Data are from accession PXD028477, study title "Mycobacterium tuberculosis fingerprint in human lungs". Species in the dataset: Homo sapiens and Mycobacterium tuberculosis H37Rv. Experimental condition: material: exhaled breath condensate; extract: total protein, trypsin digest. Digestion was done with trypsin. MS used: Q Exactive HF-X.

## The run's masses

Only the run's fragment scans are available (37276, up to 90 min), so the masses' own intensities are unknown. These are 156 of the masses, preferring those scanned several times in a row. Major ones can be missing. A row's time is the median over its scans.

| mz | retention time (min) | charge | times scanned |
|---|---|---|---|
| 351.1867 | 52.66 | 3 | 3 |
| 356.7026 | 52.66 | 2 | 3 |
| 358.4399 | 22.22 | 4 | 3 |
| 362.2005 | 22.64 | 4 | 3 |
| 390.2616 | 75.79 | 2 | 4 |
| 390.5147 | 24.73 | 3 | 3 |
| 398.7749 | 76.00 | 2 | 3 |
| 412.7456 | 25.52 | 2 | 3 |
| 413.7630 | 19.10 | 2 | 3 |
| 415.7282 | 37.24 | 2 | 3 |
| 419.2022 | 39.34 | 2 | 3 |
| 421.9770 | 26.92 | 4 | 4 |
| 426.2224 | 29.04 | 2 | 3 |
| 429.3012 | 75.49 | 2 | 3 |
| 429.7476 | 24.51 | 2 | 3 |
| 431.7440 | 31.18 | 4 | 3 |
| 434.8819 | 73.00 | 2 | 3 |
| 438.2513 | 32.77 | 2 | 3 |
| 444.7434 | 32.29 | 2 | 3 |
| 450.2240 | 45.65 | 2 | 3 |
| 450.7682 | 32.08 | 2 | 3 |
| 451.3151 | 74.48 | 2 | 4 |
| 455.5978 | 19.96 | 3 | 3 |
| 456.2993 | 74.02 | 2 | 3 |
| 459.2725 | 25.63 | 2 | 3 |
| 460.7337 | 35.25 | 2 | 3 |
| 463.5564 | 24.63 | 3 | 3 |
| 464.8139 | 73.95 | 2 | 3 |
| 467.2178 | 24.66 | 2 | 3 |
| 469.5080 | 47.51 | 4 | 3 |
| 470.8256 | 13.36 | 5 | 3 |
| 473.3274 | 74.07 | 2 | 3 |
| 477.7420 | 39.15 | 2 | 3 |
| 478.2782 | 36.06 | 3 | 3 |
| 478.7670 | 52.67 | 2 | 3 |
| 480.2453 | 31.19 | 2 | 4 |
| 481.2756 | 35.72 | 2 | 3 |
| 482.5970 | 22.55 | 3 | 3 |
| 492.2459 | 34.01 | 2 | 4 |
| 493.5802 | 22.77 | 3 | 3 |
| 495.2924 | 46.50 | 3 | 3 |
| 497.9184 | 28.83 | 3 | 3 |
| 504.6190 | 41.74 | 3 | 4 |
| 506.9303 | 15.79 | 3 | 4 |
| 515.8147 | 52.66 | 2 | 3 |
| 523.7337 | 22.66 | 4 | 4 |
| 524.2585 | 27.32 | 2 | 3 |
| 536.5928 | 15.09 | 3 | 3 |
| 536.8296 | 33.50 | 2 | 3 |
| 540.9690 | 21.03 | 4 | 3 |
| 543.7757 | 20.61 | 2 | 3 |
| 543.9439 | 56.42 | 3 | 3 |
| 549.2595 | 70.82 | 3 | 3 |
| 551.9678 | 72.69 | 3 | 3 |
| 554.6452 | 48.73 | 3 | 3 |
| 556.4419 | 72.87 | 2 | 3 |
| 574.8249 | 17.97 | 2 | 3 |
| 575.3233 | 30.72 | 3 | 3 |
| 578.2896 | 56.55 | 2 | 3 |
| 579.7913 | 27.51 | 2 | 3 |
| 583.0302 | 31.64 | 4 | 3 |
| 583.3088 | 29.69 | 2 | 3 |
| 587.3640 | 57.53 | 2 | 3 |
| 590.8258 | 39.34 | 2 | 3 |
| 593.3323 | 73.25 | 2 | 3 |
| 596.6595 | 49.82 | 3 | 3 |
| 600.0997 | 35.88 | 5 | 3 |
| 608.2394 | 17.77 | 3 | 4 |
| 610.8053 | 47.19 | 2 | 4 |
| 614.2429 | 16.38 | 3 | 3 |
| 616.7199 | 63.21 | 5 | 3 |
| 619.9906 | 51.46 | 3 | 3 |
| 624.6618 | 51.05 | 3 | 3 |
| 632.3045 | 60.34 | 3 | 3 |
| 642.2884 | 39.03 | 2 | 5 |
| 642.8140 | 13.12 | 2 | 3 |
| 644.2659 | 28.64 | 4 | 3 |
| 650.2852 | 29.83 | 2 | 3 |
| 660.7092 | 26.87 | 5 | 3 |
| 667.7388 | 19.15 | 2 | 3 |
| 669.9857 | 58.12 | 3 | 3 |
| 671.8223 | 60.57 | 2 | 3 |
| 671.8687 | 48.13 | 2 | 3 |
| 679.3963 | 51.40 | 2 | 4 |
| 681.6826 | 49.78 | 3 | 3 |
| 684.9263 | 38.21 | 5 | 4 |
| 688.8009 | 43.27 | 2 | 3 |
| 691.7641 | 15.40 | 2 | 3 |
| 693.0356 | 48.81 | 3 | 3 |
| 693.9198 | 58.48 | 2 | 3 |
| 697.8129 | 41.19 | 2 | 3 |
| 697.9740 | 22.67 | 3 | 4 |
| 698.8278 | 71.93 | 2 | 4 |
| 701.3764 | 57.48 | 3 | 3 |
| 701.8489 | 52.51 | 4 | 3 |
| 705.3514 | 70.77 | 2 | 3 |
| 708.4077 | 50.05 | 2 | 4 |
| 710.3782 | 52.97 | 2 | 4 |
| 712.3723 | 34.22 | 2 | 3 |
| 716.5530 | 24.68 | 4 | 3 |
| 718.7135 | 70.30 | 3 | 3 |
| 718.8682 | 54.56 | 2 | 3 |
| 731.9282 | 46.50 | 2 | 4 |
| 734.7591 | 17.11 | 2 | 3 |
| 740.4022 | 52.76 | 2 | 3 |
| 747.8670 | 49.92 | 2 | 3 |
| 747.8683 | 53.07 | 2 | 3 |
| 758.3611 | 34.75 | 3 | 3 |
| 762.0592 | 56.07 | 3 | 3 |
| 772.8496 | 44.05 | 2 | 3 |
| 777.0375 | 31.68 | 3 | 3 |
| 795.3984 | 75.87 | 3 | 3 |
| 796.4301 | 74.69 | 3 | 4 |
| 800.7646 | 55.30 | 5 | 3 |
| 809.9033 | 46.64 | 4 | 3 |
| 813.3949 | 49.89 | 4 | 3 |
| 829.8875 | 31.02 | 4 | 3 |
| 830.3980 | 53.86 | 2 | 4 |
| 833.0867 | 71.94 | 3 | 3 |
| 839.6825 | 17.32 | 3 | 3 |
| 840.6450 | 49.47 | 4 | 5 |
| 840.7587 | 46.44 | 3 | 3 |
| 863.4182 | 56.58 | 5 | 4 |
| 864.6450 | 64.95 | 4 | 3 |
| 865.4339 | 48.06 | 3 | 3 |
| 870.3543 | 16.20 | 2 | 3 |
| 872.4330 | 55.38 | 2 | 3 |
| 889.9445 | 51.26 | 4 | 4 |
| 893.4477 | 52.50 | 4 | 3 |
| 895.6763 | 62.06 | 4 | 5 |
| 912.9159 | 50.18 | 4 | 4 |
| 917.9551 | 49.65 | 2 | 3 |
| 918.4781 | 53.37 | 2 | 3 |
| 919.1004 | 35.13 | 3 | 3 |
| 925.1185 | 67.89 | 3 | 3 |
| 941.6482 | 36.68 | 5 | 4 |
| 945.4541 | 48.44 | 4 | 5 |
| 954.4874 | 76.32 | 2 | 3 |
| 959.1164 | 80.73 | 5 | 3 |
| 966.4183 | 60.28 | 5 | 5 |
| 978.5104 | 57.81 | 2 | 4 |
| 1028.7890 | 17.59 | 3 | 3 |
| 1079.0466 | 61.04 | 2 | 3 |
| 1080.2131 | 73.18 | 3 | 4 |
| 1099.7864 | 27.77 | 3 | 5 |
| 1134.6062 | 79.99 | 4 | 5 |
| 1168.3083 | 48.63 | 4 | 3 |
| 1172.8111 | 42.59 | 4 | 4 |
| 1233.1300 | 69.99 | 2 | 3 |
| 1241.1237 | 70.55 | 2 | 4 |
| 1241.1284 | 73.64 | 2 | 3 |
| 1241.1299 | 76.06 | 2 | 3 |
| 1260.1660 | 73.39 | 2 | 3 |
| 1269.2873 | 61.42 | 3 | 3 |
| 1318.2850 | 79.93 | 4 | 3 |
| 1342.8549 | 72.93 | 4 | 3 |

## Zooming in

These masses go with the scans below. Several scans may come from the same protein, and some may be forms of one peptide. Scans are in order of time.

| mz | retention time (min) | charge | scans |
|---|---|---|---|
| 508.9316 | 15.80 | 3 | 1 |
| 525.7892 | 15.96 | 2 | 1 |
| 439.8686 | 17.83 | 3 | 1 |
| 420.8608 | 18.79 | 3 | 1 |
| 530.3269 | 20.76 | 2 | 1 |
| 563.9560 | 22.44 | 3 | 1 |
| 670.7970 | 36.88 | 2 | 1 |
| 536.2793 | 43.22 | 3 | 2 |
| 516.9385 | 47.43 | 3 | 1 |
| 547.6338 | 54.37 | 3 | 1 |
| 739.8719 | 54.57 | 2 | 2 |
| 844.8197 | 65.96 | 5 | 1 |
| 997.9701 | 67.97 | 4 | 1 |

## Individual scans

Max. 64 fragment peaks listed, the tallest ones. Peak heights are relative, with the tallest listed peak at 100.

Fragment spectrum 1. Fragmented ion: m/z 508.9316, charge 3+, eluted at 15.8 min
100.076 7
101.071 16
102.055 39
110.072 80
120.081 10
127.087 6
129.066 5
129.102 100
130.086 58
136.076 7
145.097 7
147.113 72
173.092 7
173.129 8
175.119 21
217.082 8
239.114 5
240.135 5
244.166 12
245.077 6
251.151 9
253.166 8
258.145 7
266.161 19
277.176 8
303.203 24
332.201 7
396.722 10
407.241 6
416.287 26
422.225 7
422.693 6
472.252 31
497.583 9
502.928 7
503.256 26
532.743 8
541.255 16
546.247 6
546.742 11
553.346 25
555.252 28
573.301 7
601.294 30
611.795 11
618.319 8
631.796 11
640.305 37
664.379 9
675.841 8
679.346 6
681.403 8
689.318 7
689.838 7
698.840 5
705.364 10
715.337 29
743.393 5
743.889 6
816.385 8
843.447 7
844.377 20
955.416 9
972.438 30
What each peak is:
Imm-Q 101.07
Imm-E 102.06
Imm-H 110.07
b(2)-NH3^2 127.09
y(1)-H2O 129.10
y(1)-NH3 130.09
y(1) 147.11
internal DE-CO 217.08
internal DE 245.08
internal HL 251.15
b(2)-NH3 253.17
y(5)^2 277.18
y(3) 303.20
y(7)-H2O^2 396.72
internal HLGV 407.24
y(4) 416.29
b(7)^2 422.69
b(4) 472.25
parent-H2O^3 502.93
parent-NH3^3 503.26
b(9)-H2O^2 546.25
b(9)-NH3^2 546.74
y(5) 553.35
b(9)^2 555.25
a(5) 573.30
b(5) 601.29
b(10)^2 611.80
b(11)-NH3^2 631.80
b(11)^2 640.31
y(6)-NH3 664.38
y(6) 681.40
b(12)^2 689.84
b(6) 715.34
a(7) 816.39
b(7) 844.38
b(8)-NH3 955.42
b(8) 972.44
Peptide matches:
#1 LRSDENEQHLGVK: almost certain, 99%
Source protein: Mannan-binding lectin serine protease 1 (MASP1, P48740)

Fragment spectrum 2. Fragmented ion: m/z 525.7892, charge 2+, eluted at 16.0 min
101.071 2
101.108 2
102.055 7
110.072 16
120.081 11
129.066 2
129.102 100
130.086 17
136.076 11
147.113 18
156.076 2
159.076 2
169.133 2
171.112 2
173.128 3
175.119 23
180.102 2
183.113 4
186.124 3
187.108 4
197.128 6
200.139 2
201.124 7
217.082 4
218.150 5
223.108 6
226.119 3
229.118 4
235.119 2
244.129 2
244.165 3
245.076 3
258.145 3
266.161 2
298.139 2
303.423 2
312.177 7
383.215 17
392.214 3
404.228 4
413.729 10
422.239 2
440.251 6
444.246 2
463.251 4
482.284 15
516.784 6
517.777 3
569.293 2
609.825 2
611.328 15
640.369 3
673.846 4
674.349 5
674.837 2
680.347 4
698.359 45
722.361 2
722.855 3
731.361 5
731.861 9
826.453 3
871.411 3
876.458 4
What each peak is:
a(1) 101.11
Imm-H 110.07
y(1) 175.12
b(2)-NH3 223.11
y(2) 312.18
y(3) 383.22
b(4)-H2O 422.24
b(4) 440.25
parent-H2O^2 516.78
y(5) 611.33
y(6)-H2O 680.35
y(6) 698.36
b(8) 876.46
Peptide matches:
#1 KE(-h2o)LSDIAHR: more likely than not, 75%
#2 KELS(-h2o)DIAHR: less likely, 10%
These differ only in where the modification sits.
Source protein: Fructose-bisphosphate aldolase A (ALDOA, P04075)

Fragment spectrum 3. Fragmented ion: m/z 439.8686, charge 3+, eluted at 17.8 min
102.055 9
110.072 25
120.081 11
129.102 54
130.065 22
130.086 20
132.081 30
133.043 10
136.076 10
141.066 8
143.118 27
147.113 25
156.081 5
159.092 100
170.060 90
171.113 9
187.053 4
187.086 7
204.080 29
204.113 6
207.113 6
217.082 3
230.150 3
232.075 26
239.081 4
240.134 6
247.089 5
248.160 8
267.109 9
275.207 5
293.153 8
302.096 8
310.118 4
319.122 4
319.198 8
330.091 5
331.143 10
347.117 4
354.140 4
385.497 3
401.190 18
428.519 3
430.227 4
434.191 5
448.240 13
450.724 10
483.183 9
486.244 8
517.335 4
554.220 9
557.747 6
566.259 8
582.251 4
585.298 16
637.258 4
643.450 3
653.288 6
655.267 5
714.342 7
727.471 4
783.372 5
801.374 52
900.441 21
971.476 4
What each peak is:
Imm-E 102.06
Imm-H 110.07
y(1)-H2O 129.10
y(1)-NH3 130.09
Imm-C(cam) 133.04
internal AV-CO 143.12
y(1) 147.11
Imm-W 159.09
internal AV 171.11
internal C(cam)A-CO 204.08
internal SE 217.08
y(2)-H2O 230.15
internal C(cam)A 232.08
y(2) 248.16
internal EH 267.11
y(5)^2 293.15
a(2) 319.12
y(3) 319.20
internal C(cam)AV 331.14
b(2) 347.12
internal SEH 354.14
y(7)^2 401.19
y(4)-H2O 430.23
parent-NH3^3 434.19
y(4) 448.24
y(8)^2 450.72
internal SEHE 483.18
y(9)^2 486.24
y(10)-NH3^2 557.75
y(10)^2 566.26
y(5) 585.30
y(6) 714.34
y(7) 801.37
y(8) 900.44
y(9) 971.48
Peptide matches:
#1 WC(cam)AVSEHEATK: almost certain, 99%
Source protein: Serotransferrin (TF, P02787)

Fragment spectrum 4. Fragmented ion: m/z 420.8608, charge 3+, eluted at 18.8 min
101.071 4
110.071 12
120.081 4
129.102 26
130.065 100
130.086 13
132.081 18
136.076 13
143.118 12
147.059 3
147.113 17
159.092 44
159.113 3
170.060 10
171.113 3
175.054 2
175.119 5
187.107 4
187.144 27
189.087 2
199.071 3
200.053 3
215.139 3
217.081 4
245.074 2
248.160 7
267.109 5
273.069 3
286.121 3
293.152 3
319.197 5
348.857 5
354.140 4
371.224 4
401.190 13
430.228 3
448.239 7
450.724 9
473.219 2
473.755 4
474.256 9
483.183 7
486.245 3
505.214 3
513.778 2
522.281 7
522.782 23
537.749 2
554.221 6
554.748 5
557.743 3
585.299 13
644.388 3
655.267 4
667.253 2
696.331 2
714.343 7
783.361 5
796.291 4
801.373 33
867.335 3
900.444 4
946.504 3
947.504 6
Compared with scan 3, the neutral mass is about 57.02 Da lighter. The peaks in common include that scan's y(5), y(5)^2, y(6), y(7), y(7)^2, y(8), y(8)^2 and y(9)^2. Moved by the same mass, divided by the ion's charge: scan 3's y(10)^2 to 537.75.
What each peak is:
Imm-H 110.07
y(1)-H2O 129.10
y(1)-NH3 130.09
y(1) 147.11
Imm-W 159.09
y(2) 248.16
y(5)^2 293.15
y(3) 319.20
internal SEH 354.14
y(7)^2 401.19
y(4)-H2O 430.23
y(4) 448.24
y(8)^2 450.72
internal SEHE 483.18
y(9)^2 486.25
y(10)^2 537.75
y(5) 585.30
y(6)-H2O 696.33
y(6) 714.34
y(7)-H2O 783.36
y(7) 801.37
y(8) 900.44
Peptide matches:
#1 WCAVSEHEATK: almost certain, 99%
Source protein: Serotransferrin (TF, P02787)

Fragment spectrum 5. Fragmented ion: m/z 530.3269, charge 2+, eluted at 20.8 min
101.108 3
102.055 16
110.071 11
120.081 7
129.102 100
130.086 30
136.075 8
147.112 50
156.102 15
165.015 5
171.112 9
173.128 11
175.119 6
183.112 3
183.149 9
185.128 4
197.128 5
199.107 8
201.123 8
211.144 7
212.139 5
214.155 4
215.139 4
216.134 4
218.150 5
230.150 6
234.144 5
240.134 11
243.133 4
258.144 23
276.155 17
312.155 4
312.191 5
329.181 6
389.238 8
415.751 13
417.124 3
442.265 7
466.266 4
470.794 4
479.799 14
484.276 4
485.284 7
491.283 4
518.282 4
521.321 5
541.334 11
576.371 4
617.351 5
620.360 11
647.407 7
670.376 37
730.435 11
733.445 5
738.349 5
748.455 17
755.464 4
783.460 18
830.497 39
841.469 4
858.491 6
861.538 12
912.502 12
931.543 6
What each peak is:
a(1) 101.11
y(1)-H2O 129.10
y(1)-NH3 130.09
y(1) 147.11
b(2)-H2O 212.14
y(2)-H2O 216.13
b(2) 230.15
y(2) 234.14
internal TPL 312.19
y(8)^2 415.75
internal PLTAT 484.28
parent-H2O^2 521.32
b(5) 541.33
y(6) 620.36
y(7) 733.45
y(8) 830.50
y(9) 931.54
Peptide matches:
#1 KTPLTATLSK: almost certain, 99%
Source protein: Immunoglobulin heavy constant alpha 1 (IGHA1, P01876)

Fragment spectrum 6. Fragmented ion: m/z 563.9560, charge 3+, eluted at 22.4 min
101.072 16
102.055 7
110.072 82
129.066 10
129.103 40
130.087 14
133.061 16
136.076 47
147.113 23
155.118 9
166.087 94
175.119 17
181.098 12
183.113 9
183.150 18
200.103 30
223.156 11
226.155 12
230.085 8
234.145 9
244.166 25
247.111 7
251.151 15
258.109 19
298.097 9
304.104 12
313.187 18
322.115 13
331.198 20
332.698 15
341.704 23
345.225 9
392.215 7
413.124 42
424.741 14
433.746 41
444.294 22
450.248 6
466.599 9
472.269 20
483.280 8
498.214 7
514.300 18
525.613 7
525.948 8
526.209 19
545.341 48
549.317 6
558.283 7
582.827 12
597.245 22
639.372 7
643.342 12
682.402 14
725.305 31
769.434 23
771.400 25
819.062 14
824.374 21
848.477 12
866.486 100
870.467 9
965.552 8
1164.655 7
What each peak is:
Imm-Q 101.07
Imm-H 110.07
y(1) 175.12
internal AQ 200.10
internal HL-CO 223.16
internal HL 251.15
internal C(cam)H 298.10
internal LAQ 313.19
y(6)-H2O^2 332.70
y(6)^2 341.70
y(3) 345.23
b(3) 413.12
y(8)-H2O^2 424.74
y(8)^2 433.75
y(4) 444.29
internal HLAQ 450.25
y(13)^3 472.27
y(9)^2 483.28
a(4) 498.21
y(14)^3 525.61
y(14)^3 iso1 525.95
b(4) 526.21
y(5) 545.34
parent-NH3^3 558.28
y(11)^2 582.83
b(5) 597.25
y(12)^2 639.37
y(6) 682.40
b(6) 725.31
y(7) 769.43
b(7) 824.37
y(8)-H2O 848.48
y(8) 866.49
y(9) 965.55
y(11) 1164.66
Peptide matches:
#1 DC(cam)HLAQVPSHTVVAR: almost certain, 99%
Source protein: Serotransferrin (TF, P02787)
Likely co-fragmented peptide: AGEVQEPELR [z=2] - b(2) 129.07, b(3) 258.11, y(4) 514.30, y(5) 643.34, y(6) 771.40, y(7) 870.47

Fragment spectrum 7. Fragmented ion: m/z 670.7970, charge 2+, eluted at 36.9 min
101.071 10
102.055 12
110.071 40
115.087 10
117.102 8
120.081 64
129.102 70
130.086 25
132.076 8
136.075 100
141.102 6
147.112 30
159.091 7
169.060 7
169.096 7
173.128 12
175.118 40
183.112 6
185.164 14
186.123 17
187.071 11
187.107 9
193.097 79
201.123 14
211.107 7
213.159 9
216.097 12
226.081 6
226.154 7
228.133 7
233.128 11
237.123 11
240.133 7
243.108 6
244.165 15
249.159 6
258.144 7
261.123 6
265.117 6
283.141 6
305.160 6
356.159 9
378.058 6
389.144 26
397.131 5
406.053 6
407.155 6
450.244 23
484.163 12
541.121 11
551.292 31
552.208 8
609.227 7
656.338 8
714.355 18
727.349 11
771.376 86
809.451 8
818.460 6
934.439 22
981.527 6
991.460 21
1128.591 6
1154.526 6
What each peak is:
Imm-F 120.08
Imm-Y 136.08
y(1) 175.12
a(2) 216.10
b(2)-H2O 226.08
internal YT-CO 237.12
internal YT 265.12
y(2)-NH3 305.16
b(3)-H2O 389.14
b(3) 407.16
y(4) 450.24
y(5) 551.29
b(4)-H2O 552.21
b(5)-H2O 609.23
y(6) 714.36
y(7) 771.38
y(8) 934.44
y(10) 1154.53
Peptide matches:
#1 E(cam)GYYGYTGAFR: about even, 60%
#2 (cam)-EGYYGYTGAFR: less likely, 5%
These differ only in where the modification sits.
Source protein: Serotransferrin (TF, P02787), if the peptide is right

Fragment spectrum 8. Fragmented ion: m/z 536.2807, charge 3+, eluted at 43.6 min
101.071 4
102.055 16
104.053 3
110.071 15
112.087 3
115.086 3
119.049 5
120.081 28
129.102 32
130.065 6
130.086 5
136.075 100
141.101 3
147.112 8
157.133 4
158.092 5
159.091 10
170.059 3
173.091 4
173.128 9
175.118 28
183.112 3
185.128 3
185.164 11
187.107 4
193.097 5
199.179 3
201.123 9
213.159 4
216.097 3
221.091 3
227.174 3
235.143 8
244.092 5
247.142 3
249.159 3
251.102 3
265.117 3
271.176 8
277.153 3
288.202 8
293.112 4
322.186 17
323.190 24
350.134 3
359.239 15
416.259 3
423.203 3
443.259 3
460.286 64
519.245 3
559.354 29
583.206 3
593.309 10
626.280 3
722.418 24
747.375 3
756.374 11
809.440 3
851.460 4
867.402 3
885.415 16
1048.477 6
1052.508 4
What each peak is:
Imm-E 102.06
Imm-M 104.05
Imm-R-NH3 112.09
Imm-Y 136.08
internal AI-CO 157.13
y(1)-NH3 158.09
internal TA 173.09
internal VT-CO 173.13
y(1) 175.12
internal VT-H2O 183.11
internal AI 185.13
internal GY-CO 193.10
internal VT 201.12
internal GY 221.09
internal YL-CO 249.16
internal YE-CO 265.12
y(2)-NH3 271.18
internal YL 277.15
y(2) 288.20
internal YE 293.11
internal GYE 350.13
y(3) 359.24
b(3) 423.20
y(4)-NH3 443.26
y(4) 460.29
y(5) 559.35
b(5) 593.31
y(6) 722.42
b(6) 756.37
y(7) 851.46
b(7)-H2O 867.40
b(7) 885.42
b(8) 1048.48
Peptide matches:
#1 KMYLGYEYVTAIR: almost certain, 99%
Source protein: Serotransferrin (TF, P02787)

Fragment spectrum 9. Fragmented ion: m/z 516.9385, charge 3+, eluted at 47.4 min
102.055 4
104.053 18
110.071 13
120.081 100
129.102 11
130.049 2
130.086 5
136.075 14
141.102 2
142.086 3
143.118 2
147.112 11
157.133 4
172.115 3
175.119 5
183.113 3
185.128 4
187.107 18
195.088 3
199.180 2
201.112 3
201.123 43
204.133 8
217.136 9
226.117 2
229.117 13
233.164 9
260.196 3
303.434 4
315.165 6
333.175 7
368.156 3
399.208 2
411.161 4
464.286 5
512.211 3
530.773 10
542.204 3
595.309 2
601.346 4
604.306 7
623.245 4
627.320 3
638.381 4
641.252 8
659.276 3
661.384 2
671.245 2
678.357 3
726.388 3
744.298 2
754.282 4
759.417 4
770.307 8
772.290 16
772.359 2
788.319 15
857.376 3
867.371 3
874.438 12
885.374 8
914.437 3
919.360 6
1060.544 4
What each peak is:
Imm-H 110.07
Imm-F 120.08
y(1)-H2O 129.10
y(1)-NH3 130.09
y(1) 147.11
internal HG 195.09
a(2) 201.12
y(3)^2 204.13
b(2) 229.12
y(2) 260.20
internal DSAH 411.16
y(4) 464.29
y(9)^2 530.77
y(10)-H2O^2 595.31
y(5) 601.35
y(10)^2 604.31
y(7) 759.42
y(8) 874.44
y(9) 1060.54
Peptide matches:
#1 DLLFK(cm)DSAHGFLK: more likely than not, 75%
Source protein: Serotransferrin (TF, P02787), if the peptide is right

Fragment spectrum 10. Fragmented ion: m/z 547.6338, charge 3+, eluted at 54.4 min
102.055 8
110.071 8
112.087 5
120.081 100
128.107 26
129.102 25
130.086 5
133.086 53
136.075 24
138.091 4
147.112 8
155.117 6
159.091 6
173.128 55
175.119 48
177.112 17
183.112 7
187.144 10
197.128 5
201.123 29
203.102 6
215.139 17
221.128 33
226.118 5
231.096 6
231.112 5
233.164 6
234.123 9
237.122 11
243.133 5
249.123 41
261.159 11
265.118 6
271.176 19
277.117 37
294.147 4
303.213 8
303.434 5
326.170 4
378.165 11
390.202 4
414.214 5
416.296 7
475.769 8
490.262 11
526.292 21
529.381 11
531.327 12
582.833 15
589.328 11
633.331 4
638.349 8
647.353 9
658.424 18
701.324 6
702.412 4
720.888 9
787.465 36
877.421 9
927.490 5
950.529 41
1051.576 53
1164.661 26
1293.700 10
What each peak is:
Imm-E 102.06
Imm-R-NH3 112.09
Imm-F 120.08
Imm-Y 136.08
a(2) 173.13
y(1) 175.12
b(2)-H2O 183.11
internal LT-CO 187.14
internal LT-H2O 197.13
b(2) 201.12
internal LT 215.14
internal TF-CO 221.13
internal TF-H2O 231.11
internal TY-CO 237.12
internal EL 243.13
internal TF 249.12
internal TY 265.12
internal FE 277.12
y(2) 303.21
internal TFE 378.17
internal FEL 390.20
y(3) 416.30
y(7)^2 475.77
y(8)^2 526.29
y(4) 529.38
y(9)^2 582.83
y(10)-H2O^2 638.35
y(10)^2 647.35
y(5) 658.42
y(11)^2 720.89
y(6) 787.47
y(7) 950.53
y(8) 1051.58
y(9) 1164.66
y(10) 1293.70
Peptide matches:
#1 VTFELTYEELLKR: almost certain, 99%

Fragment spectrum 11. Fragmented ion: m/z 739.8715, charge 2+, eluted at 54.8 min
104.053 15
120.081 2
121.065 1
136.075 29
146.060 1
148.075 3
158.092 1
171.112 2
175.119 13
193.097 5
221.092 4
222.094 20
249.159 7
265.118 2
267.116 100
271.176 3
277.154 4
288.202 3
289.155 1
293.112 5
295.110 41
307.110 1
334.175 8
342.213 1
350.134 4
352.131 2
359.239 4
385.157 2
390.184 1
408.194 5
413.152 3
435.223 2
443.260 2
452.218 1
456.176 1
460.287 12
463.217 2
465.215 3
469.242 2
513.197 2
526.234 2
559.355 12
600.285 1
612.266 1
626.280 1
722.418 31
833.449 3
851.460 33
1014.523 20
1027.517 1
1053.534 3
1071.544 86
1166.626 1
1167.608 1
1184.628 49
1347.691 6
Compared with scan 8, this peptide measures about 128.09 Da lighter. The peaks in common include that scan's y(1), y(2), y(3), y(4), y(5), y(6) and y(7). Shifted by that mass: scan 8's b(3) to 295.11 (b(2) here), b(5) to 465.22 (b(4) here).
What each peak is:
Imm-M 104.05
Imm-Y 136.08
y(1)-NH3 158.09
internal LG 171.11
y(1) 175.12
internal GY-CO 193.10
internal GY 221.09
internal YL-CO 249.16
internal YE-CO 265.12
a(2) 267.12
y(2)-NH3 271.18
internal YL 277.15
y(2) 288.20
internal YE 293.11
b(2) 295.11
internal YLG 334.18
y(3)-NH3 342.21
internal GYE 350.13
y(3) 359.24
b(3)-H2O 390.18
b(3) 408.19
internal YVTA 435.22
y(4)-NH3 443.26
internal YEY 456.18
y(4) 460.29
internal LGYE 463.22
b(4) 465.22
internal GYEY 513.20
y(5) 559.36
y(6) 722.42
y(7)-H2O 833.45
y(7) 851.46
y(8) 1014.52
y(9)-H2O 1053.53
y(9) 1071.54
y(10)-H2O 1166.63
y(10)-NH3 1167.61
y(10) 1184.63
y(11) 1347.69
Peptide matches:
#1 MYLGYEYVTAIR: almost certain, 99%
Source protein: Serotransferrin (TF, P02787)

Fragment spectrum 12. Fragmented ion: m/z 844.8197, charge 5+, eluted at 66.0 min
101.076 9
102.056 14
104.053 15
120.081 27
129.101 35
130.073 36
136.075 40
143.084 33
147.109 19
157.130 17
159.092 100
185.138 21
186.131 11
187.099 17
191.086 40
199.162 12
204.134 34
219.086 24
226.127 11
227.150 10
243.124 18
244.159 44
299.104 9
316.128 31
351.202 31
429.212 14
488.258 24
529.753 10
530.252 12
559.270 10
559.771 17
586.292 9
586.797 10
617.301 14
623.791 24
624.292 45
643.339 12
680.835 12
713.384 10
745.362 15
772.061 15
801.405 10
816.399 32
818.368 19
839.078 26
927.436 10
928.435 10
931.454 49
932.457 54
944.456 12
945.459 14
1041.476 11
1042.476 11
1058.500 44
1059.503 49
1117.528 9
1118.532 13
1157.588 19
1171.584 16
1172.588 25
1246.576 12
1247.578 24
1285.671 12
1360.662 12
What each peak is:
Imm-E 102.06
Imm-M 104.05
Imm-F 120.08
y(1)-H2O 129.10
Imm-W 159.09
y(2) 204.13
y(3) 351.20
y(4) 488.26
y(9)^2 529.75
y(9)^2 iso1 530.25
y(10)^2 586.29
y(10)^2 iso1 586.80
y(5) 617.30
y(6) 745.36
y(7) 816.40
y(8)-NH3 927.44
y(8)-NH3 iso1 928.44
y(8) 944.46
b(17)^2 945.46
y(9)-NH3 1041.48
y(9)-NH3 iso1 1042.48
y(9) 1058.50
y(9) iso1 1059.50
y(10) 1171.58
y(10) iso1 1172.59
Peptide matches:
#1 DC(cam)HLAQVPSHTVVARSMGGKEDLIW(ox)ELLNQAQEHFGK at M+3: more likely than not, 75%
#2 DC(cam)HLAQVPSHTVVARSM(ox)GGKEDLIWELLNQAQEHFGK at M+3: less likely, 10%
These differ only in where the modification sits.
Source protein: Serotransferrin (TF, P02787)

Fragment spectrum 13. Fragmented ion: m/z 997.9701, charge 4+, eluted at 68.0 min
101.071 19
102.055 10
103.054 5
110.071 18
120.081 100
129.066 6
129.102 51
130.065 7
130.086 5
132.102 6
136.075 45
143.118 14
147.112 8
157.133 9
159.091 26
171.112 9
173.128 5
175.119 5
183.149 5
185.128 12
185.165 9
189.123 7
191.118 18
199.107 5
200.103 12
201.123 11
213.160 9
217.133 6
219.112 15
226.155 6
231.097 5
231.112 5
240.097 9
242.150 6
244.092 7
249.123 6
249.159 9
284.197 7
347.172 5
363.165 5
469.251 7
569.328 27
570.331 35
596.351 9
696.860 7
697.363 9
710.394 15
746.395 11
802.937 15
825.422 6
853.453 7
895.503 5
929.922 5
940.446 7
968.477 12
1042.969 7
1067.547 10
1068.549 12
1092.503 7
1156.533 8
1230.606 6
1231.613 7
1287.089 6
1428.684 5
What each peak is: no assignments
Peptide matches: no peptide assigned

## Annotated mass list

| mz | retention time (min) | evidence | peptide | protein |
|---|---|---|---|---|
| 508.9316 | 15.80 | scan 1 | LRSDENEQHLGVK | MASP1 |
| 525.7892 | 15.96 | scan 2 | KE(-h2o)LSDIAHR (site uncertain) | ALDOA |
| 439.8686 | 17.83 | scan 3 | WC(cam)AVSEHEATK | TF |
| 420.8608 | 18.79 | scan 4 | WCAVSEHEATK | TF |
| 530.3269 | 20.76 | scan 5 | KTPLTATLSK | IGHA1 |
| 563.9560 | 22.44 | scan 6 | DC(cam)HLAQVPSHTVVAR | TF |
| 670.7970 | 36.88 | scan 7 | E(cam)GYYGYTGAFR (uncertain) | TF, if the peptide is right |
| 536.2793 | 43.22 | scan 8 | KMYLGYEYVTAIR | TF |
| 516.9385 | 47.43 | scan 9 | DLLFK(cm)DSAHGFLK (uncertain) | TF, if the peptide is right |
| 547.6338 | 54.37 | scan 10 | VTFELTYEELLKR | - |
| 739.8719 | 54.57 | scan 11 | MYLGYEYVTAIR | TF |
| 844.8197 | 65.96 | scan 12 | DC(cam)HLAQVPSHTVVARSMGGKEDLIW(ox)ELLNQAQEHFGK at M+3 (site uncertain) | TF |
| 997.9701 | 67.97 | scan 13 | not assigned | - |

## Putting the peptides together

- Scans 3, 4, 6, 8, 11 and 12: 5 peptides of Serotransferrin (TF, P02787). These scans cover residues 27-37, 259-295 and 331-343 of its 698 residues. Scans 7 and 9 may belong here too.